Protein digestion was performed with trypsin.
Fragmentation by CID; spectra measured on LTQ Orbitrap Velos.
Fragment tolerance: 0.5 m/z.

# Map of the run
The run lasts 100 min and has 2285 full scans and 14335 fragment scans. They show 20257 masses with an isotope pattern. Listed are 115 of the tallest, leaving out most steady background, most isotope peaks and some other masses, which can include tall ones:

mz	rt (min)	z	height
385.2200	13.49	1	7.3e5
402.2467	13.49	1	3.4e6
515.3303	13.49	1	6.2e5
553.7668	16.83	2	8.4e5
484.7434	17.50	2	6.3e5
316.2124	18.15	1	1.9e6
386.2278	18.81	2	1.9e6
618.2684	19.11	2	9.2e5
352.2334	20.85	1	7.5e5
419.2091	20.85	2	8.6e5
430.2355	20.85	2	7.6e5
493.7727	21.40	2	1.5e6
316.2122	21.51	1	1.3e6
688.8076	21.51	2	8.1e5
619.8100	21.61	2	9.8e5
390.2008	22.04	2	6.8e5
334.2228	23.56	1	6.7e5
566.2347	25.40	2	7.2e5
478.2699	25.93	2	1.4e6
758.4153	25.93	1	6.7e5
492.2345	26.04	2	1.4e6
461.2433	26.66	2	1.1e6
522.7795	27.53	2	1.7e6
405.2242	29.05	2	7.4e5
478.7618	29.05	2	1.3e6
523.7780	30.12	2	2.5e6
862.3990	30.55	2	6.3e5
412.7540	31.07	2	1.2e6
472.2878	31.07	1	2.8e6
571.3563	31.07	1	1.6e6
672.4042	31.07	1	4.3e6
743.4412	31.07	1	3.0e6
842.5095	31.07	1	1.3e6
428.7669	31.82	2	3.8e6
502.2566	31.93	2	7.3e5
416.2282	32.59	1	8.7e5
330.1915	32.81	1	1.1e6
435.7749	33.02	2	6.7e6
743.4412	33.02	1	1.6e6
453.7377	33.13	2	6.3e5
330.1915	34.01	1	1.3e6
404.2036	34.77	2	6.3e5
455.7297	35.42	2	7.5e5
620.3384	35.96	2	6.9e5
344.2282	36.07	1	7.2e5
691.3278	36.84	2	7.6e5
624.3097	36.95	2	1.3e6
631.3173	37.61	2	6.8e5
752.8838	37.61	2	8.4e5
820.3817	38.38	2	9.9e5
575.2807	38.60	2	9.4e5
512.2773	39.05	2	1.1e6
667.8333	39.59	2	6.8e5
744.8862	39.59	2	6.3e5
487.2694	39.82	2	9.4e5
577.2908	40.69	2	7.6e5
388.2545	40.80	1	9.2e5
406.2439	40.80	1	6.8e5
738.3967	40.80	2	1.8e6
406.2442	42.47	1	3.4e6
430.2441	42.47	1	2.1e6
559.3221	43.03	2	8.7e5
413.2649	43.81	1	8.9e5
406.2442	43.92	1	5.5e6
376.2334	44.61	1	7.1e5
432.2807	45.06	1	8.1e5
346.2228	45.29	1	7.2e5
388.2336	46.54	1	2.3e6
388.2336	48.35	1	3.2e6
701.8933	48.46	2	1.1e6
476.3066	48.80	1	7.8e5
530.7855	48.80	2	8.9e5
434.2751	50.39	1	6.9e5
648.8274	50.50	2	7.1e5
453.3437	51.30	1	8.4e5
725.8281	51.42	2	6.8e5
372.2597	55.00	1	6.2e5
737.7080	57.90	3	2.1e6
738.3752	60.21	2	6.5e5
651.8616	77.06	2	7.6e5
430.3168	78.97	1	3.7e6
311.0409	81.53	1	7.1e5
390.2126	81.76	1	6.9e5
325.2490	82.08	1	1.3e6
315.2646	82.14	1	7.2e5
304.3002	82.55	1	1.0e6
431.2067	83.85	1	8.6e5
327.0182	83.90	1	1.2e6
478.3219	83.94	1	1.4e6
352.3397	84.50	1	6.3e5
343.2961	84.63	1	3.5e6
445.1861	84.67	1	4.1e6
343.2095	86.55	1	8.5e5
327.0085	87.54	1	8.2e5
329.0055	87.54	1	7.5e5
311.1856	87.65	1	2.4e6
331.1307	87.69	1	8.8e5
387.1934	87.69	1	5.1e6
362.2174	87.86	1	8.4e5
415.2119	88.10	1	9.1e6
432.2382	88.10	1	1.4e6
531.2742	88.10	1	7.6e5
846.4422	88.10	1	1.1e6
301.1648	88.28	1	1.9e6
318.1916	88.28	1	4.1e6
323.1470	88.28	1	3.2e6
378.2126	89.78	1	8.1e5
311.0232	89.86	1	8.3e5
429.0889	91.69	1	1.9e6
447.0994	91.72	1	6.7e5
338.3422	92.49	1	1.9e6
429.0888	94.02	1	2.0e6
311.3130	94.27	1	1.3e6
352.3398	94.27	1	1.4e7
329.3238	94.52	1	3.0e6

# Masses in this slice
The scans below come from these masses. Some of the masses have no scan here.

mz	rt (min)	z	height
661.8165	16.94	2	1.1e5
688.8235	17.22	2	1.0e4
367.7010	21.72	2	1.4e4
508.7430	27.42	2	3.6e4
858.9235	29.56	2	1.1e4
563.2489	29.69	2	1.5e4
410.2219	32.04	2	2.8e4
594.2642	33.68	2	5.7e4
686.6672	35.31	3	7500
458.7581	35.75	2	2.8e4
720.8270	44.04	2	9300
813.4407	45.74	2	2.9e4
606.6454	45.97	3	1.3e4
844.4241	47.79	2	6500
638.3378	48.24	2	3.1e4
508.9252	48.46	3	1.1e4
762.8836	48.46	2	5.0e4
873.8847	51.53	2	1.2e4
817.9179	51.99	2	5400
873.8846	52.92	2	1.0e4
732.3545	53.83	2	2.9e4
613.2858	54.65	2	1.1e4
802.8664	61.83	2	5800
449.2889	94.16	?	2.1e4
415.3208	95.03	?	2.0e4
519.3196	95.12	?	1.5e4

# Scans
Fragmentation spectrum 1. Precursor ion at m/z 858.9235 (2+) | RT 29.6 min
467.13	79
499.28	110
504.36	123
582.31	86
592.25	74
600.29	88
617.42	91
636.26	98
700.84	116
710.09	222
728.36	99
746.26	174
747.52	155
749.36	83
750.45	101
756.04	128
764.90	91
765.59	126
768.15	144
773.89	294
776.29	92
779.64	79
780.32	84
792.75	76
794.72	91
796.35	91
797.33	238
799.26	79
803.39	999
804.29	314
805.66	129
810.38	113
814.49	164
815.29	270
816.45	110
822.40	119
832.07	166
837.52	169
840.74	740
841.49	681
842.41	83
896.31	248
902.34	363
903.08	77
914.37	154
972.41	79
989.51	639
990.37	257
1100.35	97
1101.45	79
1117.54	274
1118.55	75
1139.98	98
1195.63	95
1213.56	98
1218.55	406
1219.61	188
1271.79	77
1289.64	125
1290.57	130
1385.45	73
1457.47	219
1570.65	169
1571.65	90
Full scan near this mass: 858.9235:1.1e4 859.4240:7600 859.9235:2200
Peaks accounted for:
746.26: y6
803.39: y7 +G
902.34: y8 +V
989.51: y9 +S
1117.54: y10 +Q
1218.55: y11 +T
1289.64: y12 +A
773.89: y15 2+ +EGA
499.28: b6
600.29: b7 +T
728.36: b8 +Q
815.29: b9 +S
914.37: b10 +V
1213.56: b13 +GNQ
1457.47: b15 +DE
1570.65: b16 +I
972.41: y9-NH3
797.33: b9-H2O
896.31: b10-H2O
804.29: y7 M+1
816.45: b9 M+1
990.37: y9 M+1
1118.55: y10 M+1
1219.61: y11 M+1
1571.65: b16 M+1
Candidate sequences: {"AVEGAATQSVGNQDEIK": 0.99}

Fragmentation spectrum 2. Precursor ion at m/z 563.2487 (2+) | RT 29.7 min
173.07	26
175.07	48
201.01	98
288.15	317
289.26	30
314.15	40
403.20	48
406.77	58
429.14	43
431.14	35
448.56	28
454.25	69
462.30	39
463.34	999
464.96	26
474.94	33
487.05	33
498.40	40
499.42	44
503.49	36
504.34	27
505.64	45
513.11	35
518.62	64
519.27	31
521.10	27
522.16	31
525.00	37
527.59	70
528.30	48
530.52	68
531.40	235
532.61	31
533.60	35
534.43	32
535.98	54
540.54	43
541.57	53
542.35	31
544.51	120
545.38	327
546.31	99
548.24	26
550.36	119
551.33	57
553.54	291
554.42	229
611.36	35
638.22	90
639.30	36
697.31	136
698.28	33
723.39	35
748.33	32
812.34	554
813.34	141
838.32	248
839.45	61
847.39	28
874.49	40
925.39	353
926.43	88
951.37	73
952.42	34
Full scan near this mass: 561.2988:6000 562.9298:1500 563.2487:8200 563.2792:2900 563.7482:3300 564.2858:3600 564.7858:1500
Peaks accounted for:
175.07: y1 +R
288.15: y2 +I
403.20: y3 +D
550.36: y4 +M[Oxidation]
697.31: y5 +M[Oxidation]
812.34: y6 +D
925.39: y7 +I
463.34: y7 2+
201.01: b2 +AE
314.15: b3 +I
429.14: b4 +D
723.39: b6 +M[Oxidation]M[Oxidation]
838.32: b7 +D
951.37: b8 +I
173.07: a2
548.24: a5
551.33: y4 M+1
698.28: y5 M+1
813.34: y6 M+1
839.45: b7 M+1
926.43: y7 M+1
952.42: b8 M+1
Candidate sequences: {"AEIDM[Oxidation]M[Oxidation]DIR": 0.99}

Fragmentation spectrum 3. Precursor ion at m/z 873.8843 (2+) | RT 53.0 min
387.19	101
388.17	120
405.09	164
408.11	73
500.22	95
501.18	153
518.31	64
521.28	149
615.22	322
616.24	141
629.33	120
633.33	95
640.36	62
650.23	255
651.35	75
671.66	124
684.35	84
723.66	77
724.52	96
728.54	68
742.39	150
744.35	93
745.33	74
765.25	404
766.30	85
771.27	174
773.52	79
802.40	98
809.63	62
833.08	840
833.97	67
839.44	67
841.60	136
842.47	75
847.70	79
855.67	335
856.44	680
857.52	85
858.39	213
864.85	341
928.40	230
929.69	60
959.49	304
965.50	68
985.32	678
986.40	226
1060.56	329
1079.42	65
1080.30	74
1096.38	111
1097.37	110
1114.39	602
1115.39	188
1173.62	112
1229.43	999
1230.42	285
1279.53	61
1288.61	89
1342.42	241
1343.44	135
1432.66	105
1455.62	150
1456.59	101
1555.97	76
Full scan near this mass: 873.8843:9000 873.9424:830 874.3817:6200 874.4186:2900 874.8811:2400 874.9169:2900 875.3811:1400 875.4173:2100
Peaks accounted for:
521.28: y5
650.23: y6 +E
765.25: y7 +D
928.40: y8 +Y
985.32: y9 +G
1114.39: y10 +E
1229.43: y11 +D
1342.42: y12 +I
671.66: y12 2+
1455.62: y13 +L
728.54: y13 2+
405.09: b3 +QYL
518.31: b4 +I
633.33: b5 +D
1096.38: y10-H2O
387.19: b3-H2O
388.17: b3-NH3
500.22: b4-H2O
501.18: b4-NH3
744.35: b6-H2O
802.40: b7-NH3
965.50: b8-NH3
1079.42: b9-H2O
1080.30: b9-NH3
1279.53: b11-H2O
615.22: b5-H2O or y11 2+
864.85: precursor-H2O 2+
651.35: y6 M+1
766.30: y7 M+1
986.40: y9 M+1
1115.39: y10 M+1
1230.42: y11 M+1
1343.44: y12 M+1
1456.59: y13 M+1
Candidate sequences: {"QYLIDEGYDEAM[Oxidation]GAR": 0.99}

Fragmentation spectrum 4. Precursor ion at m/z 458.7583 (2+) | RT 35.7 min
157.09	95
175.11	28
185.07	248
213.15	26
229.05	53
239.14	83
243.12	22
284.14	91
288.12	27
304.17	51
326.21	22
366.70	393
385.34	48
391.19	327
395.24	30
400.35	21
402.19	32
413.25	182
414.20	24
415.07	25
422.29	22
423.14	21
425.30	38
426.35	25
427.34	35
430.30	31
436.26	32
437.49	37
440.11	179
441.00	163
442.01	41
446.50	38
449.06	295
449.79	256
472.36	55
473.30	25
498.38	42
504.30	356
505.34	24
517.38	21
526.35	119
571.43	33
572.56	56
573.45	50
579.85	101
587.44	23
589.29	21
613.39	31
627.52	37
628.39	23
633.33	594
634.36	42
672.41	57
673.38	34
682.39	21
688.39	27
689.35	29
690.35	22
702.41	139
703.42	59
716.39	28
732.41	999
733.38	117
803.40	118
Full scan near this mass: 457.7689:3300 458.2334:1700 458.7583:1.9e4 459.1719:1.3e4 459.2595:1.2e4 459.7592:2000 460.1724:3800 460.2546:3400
Peaks accounted for:
175.11: y1 +R
304.17: y2 +E
391.19: y3 +S
504.30: y4 +L
633.33: y5 +E
732.41: y6 +V
366.70: y6 2+
803.40: y7 +A
185.07: b2 +LA
284.14: b3 +V
413.25: b4 +E
526.35: b5 +L
613.39: b6 +S
395.24: b4-H2O
498.38: a5
157.09: y1-H2O or a2
449.79: precursor-H2O 2+
414.20: b4 M+1
505.34: y4 M+1
634.36: y5 M+1
733.38: y6 M+1
Candidate sequences: {"LAVELSER": 0.99}

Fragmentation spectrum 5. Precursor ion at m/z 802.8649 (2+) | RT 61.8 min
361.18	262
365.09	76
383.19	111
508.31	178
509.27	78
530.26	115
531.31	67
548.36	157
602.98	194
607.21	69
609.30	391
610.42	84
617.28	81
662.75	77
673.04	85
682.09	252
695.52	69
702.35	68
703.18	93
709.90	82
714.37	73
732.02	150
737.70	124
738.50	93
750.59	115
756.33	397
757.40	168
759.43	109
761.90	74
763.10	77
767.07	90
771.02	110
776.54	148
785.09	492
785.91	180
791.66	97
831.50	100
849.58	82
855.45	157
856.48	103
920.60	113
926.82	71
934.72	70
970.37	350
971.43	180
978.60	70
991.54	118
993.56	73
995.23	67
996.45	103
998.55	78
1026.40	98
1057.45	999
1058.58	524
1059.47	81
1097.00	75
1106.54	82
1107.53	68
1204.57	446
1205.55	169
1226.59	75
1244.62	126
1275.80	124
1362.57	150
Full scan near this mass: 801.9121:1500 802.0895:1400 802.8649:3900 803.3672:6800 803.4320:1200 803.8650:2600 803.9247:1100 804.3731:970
Peaks accounted for:
361.18: y3 +GER
508.31: y4 +F
609.30: y5 +T
756.33: y6 +M[Oxidation]
855.45: y7 +V
970.37: y8 +D
1057.45: y9 +S
1204.57: y10 +F
602.98: y10 2+
1362.57: y12 +SA
682.09: y12 2+
548.36: b5
996.45: b9
1244.62: b11 +TF
383.19: b4-H2O
530.26: b5-H2O
617.28: b6-H2O
831.50: b8-H2O
1226.59: b11-H2O
607.21: a6
509.27: y4 M+1
610.42: y5 M+1
757.40: y6 M+1
856.48: y7 M+1
971.43: y8 M+1
1058.58: y9 M+1
1205.55: y10 M+1
Candidate sequences: {"ELSAFSDVM[Oxidation]TFGER": 0.99}

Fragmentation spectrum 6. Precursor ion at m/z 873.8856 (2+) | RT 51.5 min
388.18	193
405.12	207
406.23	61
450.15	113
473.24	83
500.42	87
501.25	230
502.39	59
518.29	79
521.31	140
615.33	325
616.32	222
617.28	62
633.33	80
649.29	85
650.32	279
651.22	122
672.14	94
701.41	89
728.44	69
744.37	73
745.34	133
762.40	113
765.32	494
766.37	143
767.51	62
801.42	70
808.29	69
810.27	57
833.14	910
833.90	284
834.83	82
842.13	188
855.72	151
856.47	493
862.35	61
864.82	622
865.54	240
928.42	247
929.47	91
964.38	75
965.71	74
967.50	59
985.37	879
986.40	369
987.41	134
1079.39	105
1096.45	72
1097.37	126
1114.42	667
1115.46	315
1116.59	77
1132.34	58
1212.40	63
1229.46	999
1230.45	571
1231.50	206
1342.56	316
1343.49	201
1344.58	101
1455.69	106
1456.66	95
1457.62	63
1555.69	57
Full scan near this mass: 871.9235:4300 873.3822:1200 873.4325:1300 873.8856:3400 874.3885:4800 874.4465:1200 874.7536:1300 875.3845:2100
Same precursor as scan 3. The peaks in common include that scan's y7, y8, y9, y10, y11, y12, y13 and y13 2+.
Peaks accounted for:
450.15: y4
521.31: y5 +A
650.32: y6 +E
765.32: y7 +D
928.42: y8 +Y
985.37: y9 +G
1114.42: y10 +E
1229.46: y11 +D
1342.56: y12 +I
1455.69: y13 +L
728.44: y13 2+
405.12: b3 +QYL
518.29: b4 +I
633.33: b5 +D
762.40: b6 +E
967.50: y9-H2O
1096.45: y10-H2O
1212.40: y11-NH3
388.18: b3-NH3
500.42: b4-H2O
501.25: b4-NH3
744.37: b6-H2O
745.34: b6-NH3
801.42: b7-H2O
964.38: b8-H2O
1079.39: b9-H2O
1555.69: b14-NH3
615.33: b5-H2O or y11 2+
1097.37: y10-NH3 or b9
864.82: precursor-H2O 2+
406.23: b3 M+1
502.39: b4-NH3 M+1
651.22: y6 M+1
766.37: y7 M+1
929.47: y8 M+1
986.40: y9 M+1
1115.46: y10 M+1
1230.45: y11 M+1
1343.49: y12 M+1
1456.66: y13 M+1
Candidate sequences: {"QYLIDEGYDEAM[Oxidation]GAR": 0.99}

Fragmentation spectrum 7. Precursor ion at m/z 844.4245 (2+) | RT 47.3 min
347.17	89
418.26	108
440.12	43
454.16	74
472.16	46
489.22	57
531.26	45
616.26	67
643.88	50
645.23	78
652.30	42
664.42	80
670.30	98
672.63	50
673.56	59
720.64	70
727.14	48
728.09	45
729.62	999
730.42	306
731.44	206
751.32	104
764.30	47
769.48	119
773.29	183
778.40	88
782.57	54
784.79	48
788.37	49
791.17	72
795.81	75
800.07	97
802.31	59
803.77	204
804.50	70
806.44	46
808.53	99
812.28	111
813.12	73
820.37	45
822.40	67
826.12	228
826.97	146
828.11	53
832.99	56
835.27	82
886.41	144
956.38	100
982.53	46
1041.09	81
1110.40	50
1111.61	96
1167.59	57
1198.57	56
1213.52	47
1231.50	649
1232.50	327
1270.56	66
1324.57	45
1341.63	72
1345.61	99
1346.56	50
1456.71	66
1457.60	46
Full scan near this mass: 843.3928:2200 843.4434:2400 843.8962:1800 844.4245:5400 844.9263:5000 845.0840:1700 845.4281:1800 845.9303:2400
Peaks accounted for:
347.17: y3 +N[Deamidated]GR
418.26: y4 +A
531.26: y5 +I
645.23: y6 +N
773.29: y7 +Q
886.41: y8 +I
1231.50: y11 +PTM[Oxidation]
616.26: y11 2+
1345.61: y12 +N
729.62: y13 2+ +L
802.31: b8
1270.56: b12
1341.63: b13 +A
1456.71: b14 +N[Deamidated]
1213.52: y11-H2O
664.42: y12-H2O 2+
800.07: y15-H2O 2+
440.12: b5-NH3
1324.57: b13-NH3
835.27: precursor-H2O 2+
1232.50: y11 M+1
1346.56: y12 M+1
1457.60: b14 M+1
Candidate sequences: {"AASLNPTM[Oxidation]IQNIAN[Deamidated]GR": 0.98}

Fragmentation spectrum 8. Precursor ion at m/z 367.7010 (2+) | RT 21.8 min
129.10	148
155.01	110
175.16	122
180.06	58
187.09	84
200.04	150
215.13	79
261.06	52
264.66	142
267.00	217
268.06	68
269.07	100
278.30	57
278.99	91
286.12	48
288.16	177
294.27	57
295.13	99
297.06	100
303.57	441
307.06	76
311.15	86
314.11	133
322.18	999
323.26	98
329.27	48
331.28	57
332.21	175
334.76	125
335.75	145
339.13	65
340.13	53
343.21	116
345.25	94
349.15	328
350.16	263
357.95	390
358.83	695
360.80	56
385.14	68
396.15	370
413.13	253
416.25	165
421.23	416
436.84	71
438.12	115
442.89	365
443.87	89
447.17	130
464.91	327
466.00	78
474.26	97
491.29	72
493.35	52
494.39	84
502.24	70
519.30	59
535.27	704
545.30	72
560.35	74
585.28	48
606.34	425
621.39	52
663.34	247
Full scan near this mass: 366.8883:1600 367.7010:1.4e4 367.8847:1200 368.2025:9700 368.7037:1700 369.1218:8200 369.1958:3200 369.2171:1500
Peaks accounted for:
175.16: y1 +R
322.18: y2 +F
421.23: y3 +V
535.27: y4 +N
606.34: y5 +A
303.57: y5 2+
663.34: y6 +G
332.21: y6 2+
129.10: b2 +AG
200.04: b3 +A
314.11: b4 +N
413.13: b5 +V
560.35: b6 +F
297.06: b4-NH3
396.15: b5-NH3
286.12: a4
358.83: precursor-H2O 2+
Candidate sequences: {"AGANVFR": 0.99}

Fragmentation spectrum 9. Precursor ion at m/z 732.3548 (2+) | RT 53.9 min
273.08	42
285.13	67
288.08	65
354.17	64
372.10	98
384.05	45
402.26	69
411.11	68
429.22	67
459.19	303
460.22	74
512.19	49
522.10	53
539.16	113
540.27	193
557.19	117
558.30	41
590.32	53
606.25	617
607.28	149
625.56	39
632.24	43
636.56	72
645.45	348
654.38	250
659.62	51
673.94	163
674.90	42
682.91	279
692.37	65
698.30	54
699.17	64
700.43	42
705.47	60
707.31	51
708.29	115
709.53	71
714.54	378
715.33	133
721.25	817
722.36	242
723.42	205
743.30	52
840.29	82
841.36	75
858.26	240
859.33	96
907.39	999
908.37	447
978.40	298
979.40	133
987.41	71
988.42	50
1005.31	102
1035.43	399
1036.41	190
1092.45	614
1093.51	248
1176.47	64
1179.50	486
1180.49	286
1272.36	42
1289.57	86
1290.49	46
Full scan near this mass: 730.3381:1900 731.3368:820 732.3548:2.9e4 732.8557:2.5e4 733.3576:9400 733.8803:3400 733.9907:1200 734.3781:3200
Peaks accounted for:
288.08: y2 +IR
402.26: y3 +N
459.19: y4 +G
606.25: y5 +F
721.25: y6 +D
907.39: y7 +W
978.40: y8 +A
1035.43: y9 +G
1092.45: y10 +G
1179.50: y11 +S
590.32: y11 2+
654.38: y12 2+ +Q
682.91: y13 2+ +G
285.13: b3 +VGQ
372.10: b4 +S
429.22: b5 +G
557.19: b7 +GA
743.30: b8 +W
858.26: b9 +D
1005.31: b10 +F
1176.47: b12 +GN
673.94: y13-H2O 2+
354.17: b4-H2O
411.11: b5-H2O
539.16: b7-H2O
540.27: b7-NH3
840.29: b9-H2O
987.41: b10-H2O
1289.57: b13 or y12-H2O
460.22: y4 M+1
558.30: b7 M+1
607.28: y5 M+1
722.36: y6 M+1
859.33: b9 M+1
908.37: y7 M+1
979.40: y8 M+1
1036.41: y9 M+1
1093.51: y10 M+1
1180.49: y11 M+1
Candidate sequences: {"VGQSGGAWDFGNIR": 0.99}

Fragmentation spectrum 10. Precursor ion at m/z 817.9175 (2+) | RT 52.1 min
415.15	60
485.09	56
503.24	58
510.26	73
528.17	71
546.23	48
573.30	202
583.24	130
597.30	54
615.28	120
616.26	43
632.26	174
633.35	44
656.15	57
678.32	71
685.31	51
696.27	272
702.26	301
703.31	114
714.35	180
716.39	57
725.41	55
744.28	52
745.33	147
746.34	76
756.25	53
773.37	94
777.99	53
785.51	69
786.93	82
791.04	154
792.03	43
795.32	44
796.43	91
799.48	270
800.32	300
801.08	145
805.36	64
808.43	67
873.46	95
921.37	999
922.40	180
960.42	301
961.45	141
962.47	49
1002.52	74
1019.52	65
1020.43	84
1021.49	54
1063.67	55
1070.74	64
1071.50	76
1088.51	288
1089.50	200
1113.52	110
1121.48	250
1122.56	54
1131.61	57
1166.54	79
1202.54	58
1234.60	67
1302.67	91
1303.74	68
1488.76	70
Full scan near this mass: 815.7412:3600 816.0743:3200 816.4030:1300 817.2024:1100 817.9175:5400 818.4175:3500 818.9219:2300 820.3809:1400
Peaks accounted for:
503.24: y4
632.26: y5 +E
745.33: y6 +L
873.46: y7 +Q
960.42: y8 +S
1088.51: y9 +Q
1302.67: y11 +TL
716.39: y12 2+ +E
546.23: b5
1002.52: b9
1131.61: b10 +E
615.28: y5-NH3
1071.50: y9-NH3
415.15: b4-H2O
528.17: b5-H2O
744.28: b7-NH3
1113.52: b10-H2O
808.43: precursor-H2O 2+
616.26: y5-NH3 M+1
633.35: y5 M+1
746.34: y6 M+1
961.45: y8 M+1
1089.50: y9 M+1
1303.74: y11 M+1
Candidate sequences: {"TTETLQSQLEENLK with an M+1 precursor": 0.99}

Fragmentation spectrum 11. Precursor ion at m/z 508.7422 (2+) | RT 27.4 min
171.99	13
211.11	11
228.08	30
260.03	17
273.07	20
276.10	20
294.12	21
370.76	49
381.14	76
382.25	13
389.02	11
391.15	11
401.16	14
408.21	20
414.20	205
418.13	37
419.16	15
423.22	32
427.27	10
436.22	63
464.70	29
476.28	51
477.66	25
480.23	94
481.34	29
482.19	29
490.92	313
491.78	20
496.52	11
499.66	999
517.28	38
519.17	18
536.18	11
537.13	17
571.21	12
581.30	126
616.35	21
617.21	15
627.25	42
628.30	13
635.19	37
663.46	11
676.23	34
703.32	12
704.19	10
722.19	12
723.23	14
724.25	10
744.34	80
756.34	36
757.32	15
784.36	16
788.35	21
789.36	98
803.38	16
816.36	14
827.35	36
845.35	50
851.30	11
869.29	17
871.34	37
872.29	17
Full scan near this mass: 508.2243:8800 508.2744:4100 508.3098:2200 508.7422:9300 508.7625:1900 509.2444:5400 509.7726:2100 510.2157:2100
Peaks accounted for:
423.22: y3 +FTR
480.23: y4 +G
581.30: y5 +T
744.34: y6 +Y
845.35: y7 +T
273.07: b3 +GNT
436.22: b4 +Y
827.35: y7-H2O
414.20: y7-H2O 2+
418.13: b4-H2O
408.21: a4
499.66: precursor-H2O 2+
481.34: y4 M+1
Candidate sequences: {"GNTYTGFTR": 0.90}

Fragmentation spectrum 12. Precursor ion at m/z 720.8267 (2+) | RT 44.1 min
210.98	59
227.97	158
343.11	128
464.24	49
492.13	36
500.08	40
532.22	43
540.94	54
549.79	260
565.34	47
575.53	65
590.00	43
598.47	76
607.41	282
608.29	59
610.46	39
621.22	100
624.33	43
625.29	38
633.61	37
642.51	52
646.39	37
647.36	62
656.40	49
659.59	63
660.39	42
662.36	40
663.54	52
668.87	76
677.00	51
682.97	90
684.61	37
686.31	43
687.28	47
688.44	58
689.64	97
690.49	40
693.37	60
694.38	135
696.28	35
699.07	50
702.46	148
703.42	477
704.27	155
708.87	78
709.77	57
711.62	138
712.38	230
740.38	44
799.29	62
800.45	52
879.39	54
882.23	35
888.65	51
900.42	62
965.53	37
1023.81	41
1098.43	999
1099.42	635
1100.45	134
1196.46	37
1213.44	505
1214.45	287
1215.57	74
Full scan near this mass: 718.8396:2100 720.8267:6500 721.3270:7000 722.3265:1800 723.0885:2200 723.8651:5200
Peaks accounted for:
565.34: y5
799.29: y7 +SF
900.42: y8 +T
1098.43: y10 +PT
549.79: y10 2+
1213.44: y11 +D
607.41: y11 2+
227.97: b2 +NL
343.11: b3 +D
694.38: y6-H2O
1196.46: y11-NH3
210.98: b2-NH3
624.33: b6-H2O
711.62: precursor-H2O 2+
1099.42: y10 M+1
1214.45: y11 M+1
Candidate sequences: {"NLDPTTSFSDSEK": 0.99}

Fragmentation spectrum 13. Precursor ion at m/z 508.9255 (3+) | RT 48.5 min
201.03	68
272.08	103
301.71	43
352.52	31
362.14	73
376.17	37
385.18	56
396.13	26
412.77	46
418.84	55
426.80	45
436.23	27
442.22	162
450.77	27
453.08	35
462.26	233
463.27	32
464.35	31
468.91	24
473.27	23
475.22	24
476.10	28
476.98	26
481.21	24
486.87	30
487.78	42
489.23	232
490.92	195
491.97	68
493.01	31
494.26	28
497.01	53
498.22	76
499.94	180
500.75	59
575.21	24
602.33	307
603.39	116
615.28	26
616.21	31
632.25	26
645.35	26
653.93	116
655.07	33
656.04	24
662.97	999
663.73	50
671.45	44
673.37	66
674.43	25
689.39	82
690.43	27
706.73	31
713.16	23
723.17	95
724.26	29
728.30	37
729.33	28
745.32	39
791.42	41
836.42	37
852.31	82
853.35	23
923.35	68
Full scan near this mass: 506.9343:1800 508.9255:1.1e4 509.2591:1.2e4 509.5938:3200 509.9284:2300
Peaks accounted for:
376.17: y3 +QTK
489.23: y4 +I
602.33: y5 +L
689.39: y6 +S
852.31: y7 +Y
426.80: y7 2+
662.97: y11 2+
201.03: b2 +VT
272.08: b5 2+ +PED
673.37: b6 +M
836.42: b7 +Y
923.35: b8 +S
462.26: b8 2+
653.93: y11-H2O 2+
603.39: y5 M+1
674.43: b6 M+1
690.43: y6 M+1
853.35: y7 M+1
Candidate sequences: {"VTPEDMYSLIQTK": 0.99}

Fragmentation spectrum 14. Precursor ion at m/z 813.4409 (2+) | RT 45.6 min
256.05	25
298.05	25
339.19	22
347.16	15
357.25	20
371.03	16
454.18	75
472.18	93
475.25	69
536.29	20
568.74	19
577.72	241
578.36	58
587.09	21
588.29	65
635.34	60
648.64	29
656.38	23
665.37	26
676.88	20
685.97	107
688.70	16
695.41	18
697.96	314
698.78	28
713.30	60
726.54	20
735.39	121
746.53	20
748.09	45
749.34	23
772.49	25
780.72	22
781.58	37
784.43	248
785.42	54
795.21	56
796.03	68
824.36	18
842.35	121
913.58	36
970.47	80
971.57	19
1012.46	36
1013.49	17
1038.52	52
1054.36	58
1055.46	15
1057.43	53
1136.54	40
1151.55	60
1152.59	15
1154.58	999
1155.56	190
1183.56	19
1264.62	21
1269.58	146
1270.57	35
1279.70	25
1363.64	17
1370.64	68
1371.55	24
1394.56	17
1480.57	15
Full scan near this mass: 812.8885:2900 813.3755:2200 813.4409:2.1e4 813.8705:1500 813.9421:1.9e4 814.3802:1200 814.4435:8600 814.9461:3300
Peaks accounted for:
347.16: y3 +TVK
475.25: y5 +GA
588.29: y6 +I
784.43: y8 +PV
913.58: y9 +E
970.47: y10 +G
1057.43: y11 +S
1154.58: y12 +P
577.72: y12 2+
1269.58: y13 +D
635.34: y13 2+
1370.64: y14 +T
685.97: y14 2+
735.39: y15 2+ +V
256.05: b3 +GVV
472.18: b5 +TD
656.38: b7 +PS
713.30: b8 +G
842.35: b9 +E
1038.52: b11 +PV
1151.55: b12 +I
1279.70: b14 +GA
1136.54: y12-H2O
339.19: b4-H2O
454.18: b5-H2O
824.36: b9-H2O
785.42: y8 M+1
971.57: y10 M+1
1152.59: b12 M+1
1155.56: y12 M+1
1270.57: y13 M+1
1371.55: y14 M+1
Candidate sequences: {"GVVTDPSGEPVIGATVK": 0.99}

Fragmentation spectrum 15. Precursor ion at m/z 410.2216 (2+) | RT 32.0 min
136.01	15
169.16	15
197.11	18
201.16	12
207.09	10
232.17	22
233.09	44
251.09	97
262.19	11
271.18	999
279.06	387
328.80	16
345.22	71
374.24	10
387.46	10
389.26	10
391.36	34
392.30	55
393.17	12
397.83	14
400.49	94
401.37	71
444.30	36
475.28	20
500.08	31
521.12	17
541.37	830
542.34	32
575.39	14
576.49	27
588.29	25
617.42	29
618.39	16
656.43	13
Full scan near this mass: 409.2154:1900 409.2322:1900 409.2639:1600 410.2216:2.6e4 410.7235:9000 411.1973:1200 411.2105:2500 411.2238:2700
Peaks accounted for:
232.17: y2 +GR
345.22: y3 +I
444.30: y4 +V
541.37: y5 +P
271.18: y5 2+
279.06: b2 +YD
588.29: b5 +PVI
251.09: a2
617.42: a6
542.34: y5 M+1
Candidate sequences: {"YDPVIGR": 0.99}

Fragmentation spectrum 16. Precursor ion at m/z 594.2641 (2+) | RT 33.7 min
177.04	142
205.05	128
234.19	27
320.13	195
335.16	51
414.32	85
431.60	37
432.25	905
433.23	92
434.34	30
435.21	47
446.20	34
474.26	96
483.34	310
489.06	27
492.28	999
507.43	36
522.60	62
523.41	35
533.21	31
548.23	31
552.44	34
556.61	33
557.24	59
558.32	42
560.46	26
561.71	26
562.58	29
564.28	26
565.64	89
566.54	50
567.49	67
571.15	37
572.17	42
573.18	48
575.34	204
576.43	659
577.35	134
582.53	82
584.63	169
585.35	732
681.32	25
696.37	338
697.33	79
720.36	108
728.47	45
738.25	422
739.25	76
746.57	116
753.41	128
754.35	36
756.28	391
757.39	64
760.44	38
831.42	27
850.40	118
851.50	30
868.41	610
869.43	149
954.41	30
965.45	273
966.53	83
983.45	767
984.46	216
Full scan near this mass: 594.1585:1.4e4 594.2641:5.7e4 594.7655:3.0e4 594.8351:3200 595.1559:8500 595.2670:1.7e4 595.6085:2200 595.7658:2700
Peaks accounted for:
234.19: y2 +SK
335.16: y3 +T
432.25: y4 +P
696.37: y6 +TY
753.41: y7 +G
868.41: y8 +N[Deamidated]
983.45: y9 +D
565.64: y10 2+ +F
205.05: b2 +GF
320.13: b3 +D
435.21: b4 +N[Deamidated]
756.28: b7 +GTY
954.41: b9 +PT
414.32: y4-H2O
850.40: y8-H2O
965.45: y9-H2O
483.34: y9-H2O 2+
474.26: b5-H2O
738.25: b7-H2O
177.04: a2
492.28: b5 or y9 2+
585.35: precursor-H2O 2+
433.23: y4 M+1
697.33: y6 M+1
754.35: y7 M+1
757.39: b7 M+1
851.50: y8-H2O M+1
869.43: y8 M+1
966.53: y9-H2O M+1
984.46: y9 M+1
Candidate sequences: {"GFDN[Deamidated]GTYPTSK": 0.98}

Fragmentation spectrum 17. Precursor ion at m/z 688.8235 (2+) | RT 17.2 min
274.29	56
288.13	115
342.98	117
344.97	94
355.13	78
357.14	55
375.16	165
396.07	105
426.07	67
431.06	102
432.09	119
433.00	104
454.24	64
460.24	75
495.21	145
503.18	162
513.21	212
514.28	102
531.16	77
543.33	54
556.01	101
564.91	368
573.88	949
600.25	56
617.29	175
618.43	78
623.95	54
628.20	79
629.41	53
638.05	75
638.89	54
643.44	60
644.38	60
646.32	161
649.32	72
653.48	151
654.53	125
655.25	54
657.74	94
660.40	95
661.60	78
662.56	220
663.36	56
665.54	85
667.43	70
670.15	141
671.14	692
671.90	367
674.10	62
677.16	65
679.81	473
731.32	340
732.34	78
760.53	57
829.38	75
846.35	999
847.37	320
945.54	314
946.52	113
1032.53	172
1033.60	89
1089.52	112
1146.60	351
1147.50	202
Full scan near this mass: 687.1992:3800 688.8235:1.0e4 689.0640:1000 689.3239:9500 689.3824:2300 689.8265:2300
Peaks accounted for:
274.29: y2 +VR
375.16: y3 +T
503.18: y4 +Q
617.29: y5 +N
731.32: y6 +N
846.35: y7 +D
945.54: y8 +V
1032.53: y9 +S
1089.52: y10 +G
1146.60: y11 +G
573.88: y11 2+
288.13: b3 +TEG
344.97: b4 +G
432.09: b5 +S
531.16: b6 +V
646.32: b7 +D
600.25: y5-NH3
829.38: y7-NH3
564.91: y11-H2O 2+
513.21: b6-H2O
628.20: b7-H2O
679.81: precursor-H2O 2+
618.43: y5 M+1
847.37: y7 M+1
946.52: y8 M+1
1033.60: y9 M+1
1147.50: y11 M+1
Candidate sequences: {"TEGGSVDNNQTVR": 0.99}

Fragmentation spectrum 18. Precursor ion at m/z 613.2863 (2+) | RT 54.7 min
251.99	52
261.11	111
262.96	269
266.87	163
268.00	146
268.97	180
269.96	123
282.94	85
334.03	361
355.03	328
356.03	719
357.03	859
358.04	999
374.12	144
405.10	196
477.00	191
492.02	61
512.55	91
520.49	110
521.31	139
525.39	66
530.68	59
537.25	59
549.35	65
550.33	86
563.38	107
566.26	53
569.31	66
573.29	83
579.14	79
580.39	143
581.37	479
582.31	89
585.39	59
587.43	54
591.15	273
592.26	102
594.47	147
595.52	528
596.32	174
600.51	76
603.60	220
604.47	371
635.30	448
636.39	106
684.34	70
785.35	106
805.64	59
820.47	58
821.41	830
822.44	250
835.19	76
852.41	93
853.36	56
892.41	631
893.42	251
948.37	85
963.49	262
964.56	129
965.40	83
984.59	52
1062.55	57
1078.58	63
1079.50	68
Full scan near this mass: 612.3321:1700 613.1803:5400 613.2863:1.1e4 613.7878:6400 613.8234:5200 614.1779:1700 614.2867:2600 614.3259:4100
Peaks accounted for:
261.11: y2 +NK
374.12: y3 +I
521.31: y4 +F
635.30: y5 +N
821.41: y6 +W
892.41: y7 +A
963.49: y8 +A
1078.58: y9 +D
262.96: b2 +M[Oxidation]D
334.03: b3 +A
405.10: b4 +A
591.15: b5 +W
852.41: b7 +NF
965.40: b8 +I
1079.50: b9 +N
530.68: y9-H2O 2+
835.19: b7-NH3
948.37: b8-NH3
604.47: precursor-H2O 2+
592.26: b5 M+1
636.39: y5 M+1
822.44: y6 M+1
853.36: b7 M+1
893.42: y7 M+1
964.56: y8 M+1
Candidate sequences: {"M[Oxidation]DAAWNFINK": 0.99}

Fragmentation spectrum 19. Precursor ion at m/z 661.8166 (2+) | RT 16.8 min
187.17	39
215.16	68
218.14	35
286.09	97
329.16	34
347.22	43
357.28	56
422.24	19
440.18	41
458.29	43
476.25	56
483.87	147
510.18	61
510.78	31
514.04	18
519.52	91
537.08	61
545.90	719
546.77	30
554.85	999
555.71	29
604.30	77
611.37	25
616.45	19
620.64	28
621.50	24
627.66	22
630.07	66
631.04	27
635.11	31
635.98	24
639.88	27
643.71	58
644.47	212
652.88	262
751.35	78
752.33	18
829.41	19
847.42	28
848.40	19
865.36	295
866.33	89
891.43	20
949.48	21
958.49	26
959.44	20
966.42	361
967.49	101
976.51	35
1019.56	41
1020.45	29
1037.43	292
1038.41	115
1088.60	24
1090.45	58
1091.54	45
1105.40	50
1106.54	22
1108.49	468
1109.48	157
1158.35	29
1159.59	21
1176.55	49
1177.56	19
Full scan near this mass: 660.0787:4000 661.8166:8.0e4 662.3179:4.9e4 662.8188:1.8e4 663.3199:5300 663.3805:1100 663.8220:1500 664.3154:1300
Peaks accounted for:
218.14: y2 +AK
347.22: y3 +E
476.25: y4 +E
604.30: y5 +Q
751.35: y6 +M[Oxidation]
865.36: y7 +N
966.42: y8 +T
483.87: y8 2+
1037.43: y9 +A
519.52: y9 2+
1108.49: y10 +A
554.85: y10 2+
611.37: y11 2+ +I
215.16: b2 +TI
286.09: b3 +A
357.28: b4 +A
458.29: b5 +T
976.51: b9
1105.40: b10 +E
1176.55: b11 +A
949.48: y8-NH3
1090.45: y10-H2O
545.90: y10-H2O 2+
440.18: b5-H2O
829.41: b8-H2O
958.49: b9-H2O
187.17: a2
652.88: precursor-H2O 2+
752.33: y6 M+1
866.33: y7 M+1
967.49: y8 M+1
1038.41: y9 M+1
1106.54: b10 M+1
1109.48: y10 M+1
1177.56: b11 M+1
Candidate sequences: {"TIAATNM[Oxidation]QEEAK": 0.99}

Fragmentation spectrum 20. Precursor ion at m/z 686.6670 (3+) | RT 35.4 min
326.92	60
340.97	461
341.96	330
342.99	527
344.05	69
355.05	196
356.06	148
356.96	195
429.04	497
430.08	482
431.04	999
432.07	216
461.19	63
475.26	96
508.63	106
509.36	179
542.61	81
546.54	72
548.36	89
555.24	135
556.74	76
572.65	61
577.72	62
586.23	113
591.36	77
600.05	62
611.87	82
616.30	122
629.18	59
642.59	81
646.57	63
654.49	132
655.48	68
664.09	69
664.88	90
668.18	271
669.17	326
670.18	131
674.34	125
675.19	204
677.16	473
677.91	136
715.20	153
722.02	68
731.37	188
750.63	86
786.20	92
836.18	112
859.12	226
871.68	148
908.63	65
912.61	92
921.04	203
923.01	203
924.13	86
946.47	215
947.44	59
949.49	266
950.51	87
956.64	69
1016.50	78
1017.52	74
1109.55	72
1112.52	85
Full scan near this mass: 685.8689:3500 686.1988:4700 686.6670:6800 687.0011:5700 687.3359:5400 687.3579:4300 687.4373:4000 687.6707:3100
Peaks accounted for:
616.30: y6
731.37: y7 +D
946.47: y9 +SQ
1109.55: y10 +Y
555.24: y10 2+
611.87: y11 2+ +I
669.17: y12 2+ +N
908.63: y17 2+
836.18: b9
949.49: b10 +I
475.26: b10 2+
1112.52: b11 +Y
556.74: b11 2+
664.09: b13 2+ +SQ
750.63: b15 2+ +DG
871.68: b17 2+ +EL
921.04: b18 2+ +V
956.64: b19 2+ +A
591.36: b12-H2O 2+
859.12: y16 2+ or y8
947.44: y9 M+1
950.51: b10 M+1
Candidate sequences: {"GGQVADHGNIYSQDGELVAK": 0.99}

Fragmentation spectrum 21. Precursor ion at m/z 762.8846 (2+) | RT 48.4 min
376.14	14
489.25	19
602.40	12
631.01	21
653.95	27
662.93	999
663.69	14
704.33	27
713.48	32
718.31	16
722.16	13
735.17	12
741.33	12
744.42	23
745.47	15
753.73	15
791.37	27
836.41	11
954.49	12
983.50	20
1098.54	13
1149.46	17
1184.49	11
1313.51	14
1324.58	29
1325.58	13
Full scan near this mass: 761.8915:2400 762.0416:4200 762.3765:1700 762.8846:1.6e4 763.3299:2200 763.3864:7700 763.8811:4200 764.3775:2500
Same neutral mass as scan 13, at another charge and at about the same time. Shared peaks include scan 13's y3, y4 and y11 2+.
Peaks accounted for:
376.14: y3 +QTK
489.25: y4 +I
983.50: y8
1324.58: y11 +PED
662.93: y11 2+
713.48: y12 2+ +T
653.95: y11-H2O 2+
704.33: y12-H2O 2+
1325.58: y11 M+1
Candidate sequences: {"VTPEDMYSLIQTK": 0.99}

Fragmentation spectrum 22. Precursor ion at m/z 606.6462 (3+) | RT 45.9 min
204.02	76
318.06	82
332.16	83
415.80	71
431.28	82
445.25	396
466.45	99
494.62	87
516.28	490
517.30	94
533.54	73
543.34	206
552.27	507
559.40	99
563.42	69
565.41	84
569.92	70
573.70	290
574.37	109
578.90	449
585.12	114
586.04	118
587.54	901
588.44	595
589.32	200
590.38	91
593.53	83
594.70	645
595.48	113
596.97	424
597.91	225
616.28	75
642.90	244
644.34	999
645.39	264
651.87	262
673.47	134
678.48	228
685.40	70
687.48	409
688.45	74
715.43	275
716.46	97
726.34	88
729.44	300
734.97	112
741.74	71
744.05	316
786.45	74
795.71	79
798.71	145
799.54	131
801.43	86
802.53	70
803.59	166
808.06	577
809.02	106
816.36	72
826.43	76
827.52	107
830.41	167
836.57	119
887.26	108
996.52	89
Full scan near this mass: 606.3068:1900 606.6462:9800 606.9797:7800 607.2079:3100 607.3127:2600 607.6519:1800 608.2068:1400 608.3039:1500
Peaks accounted for:
204.02: y2 +GK
332.16: y3 +Q
445.25: y4 +L
516.28: y5 +A
644.34: y7 +GA
715.43: y8 +A
830.41: y9 +D
415.80: y9 2+
466.45: y10 2+ +T
318.06: b3 +SDD
431.28: b4 +I
559.40: b5 +K
729.44: b7 +GL
816.36: b8 +S
552.27: b11 2+ +ATD
651.87: b14 2+ +AGA
687.48: b15 2+ +A
744.05: b16 2+ +L
808.06: b17 2+ +Q
836.57: b18 2+ +G
685.40: y15-H2O 2+
543.34: b11-H2O 2+
578.90: b12-H2O 2+
642.90: b14-H2O 2+
678.48: b15-H2O 2+
734.97: b16-H2O 2+
827.52: b18-H2O 2+
587.54: b12 2+ or y6
517.30: y5 M+1
645.39: y7 M+1
716.46: y8 M+1
Candidate sequences: {"SDDIKGLSATDAGAALQGK": 0.99}

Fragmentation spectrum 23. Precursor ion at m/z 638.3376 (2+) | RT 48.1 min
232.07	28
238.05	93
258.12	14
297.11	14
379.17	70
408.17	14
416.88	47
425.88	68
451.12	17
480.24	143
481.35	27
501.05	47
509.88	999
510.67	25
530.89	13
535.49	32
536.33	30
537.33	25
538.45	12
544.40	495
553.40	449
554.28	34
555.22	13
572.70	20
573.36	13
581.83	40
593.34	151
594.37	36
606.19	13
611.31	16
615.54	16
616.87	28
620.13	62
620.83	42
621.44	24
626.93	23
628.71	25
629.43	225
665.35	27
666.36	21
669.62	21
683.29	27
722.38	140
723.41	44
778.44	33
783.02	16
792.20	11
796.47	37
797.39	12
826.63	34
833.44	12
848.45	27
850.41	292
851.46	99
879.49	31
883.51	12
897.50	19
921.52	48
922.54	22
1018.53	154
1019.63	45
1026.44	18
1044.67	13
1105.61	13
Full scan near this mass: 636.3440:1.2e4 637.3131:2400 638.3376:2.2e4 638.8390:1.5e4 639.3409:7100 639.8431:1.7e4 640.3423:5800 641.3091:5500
Peaks accounted for: no assignments
Candidate sequences: no confident match

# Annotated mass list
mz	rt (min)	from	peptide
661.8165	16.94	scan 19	TIAATNM[Oxidation]QEEAK
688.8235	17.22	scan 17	TEGGSVDNNQTVR
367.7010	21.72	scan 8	AGANVFR
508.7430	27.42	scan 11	GNTYTGFTR
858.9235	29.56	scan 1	AVEGAATQSVGNQDEIK
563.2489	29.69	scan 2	AEIDM[Oxidation]M[Oxidation]DIR
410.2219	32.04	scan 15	YDPVIGR
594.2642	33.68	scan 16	GFDN[Deamidated]GTYPTSK
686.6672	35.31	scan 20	GGQVADHGNIYSQDGELVAK
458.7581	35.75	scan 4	LAVELSER
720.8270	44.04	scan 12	NLDPTTSFSDSEK
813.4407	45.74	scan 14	GVVTDPSGEPVIGATVK
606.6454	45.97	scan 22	SDDIKGLSATDAGAALQGK
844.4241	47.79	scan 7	AASLNPTM[Oxidation]IQNIAN[Deamidated]GR
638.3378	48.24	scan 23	unlabelled
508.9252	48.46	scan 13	VTPEDMYSLIQTK
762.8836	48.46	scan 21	VTPEDMYSLIQTK
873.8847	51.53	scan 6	QYLIDEGYDEAM[Oxidation]GAR
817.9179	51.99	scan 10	TTETLQSQLEENLK with an M+1 precursor
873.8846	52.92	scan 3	QYLIDEGYDEAM[Oxidation]GAR
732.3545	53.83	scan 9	VGQSGGAWDFGNIR
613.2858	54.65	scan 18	M[Oxidation]DAAWNFINK
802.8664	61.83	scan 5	ELSAFSDVM[Oxidation]TFGER
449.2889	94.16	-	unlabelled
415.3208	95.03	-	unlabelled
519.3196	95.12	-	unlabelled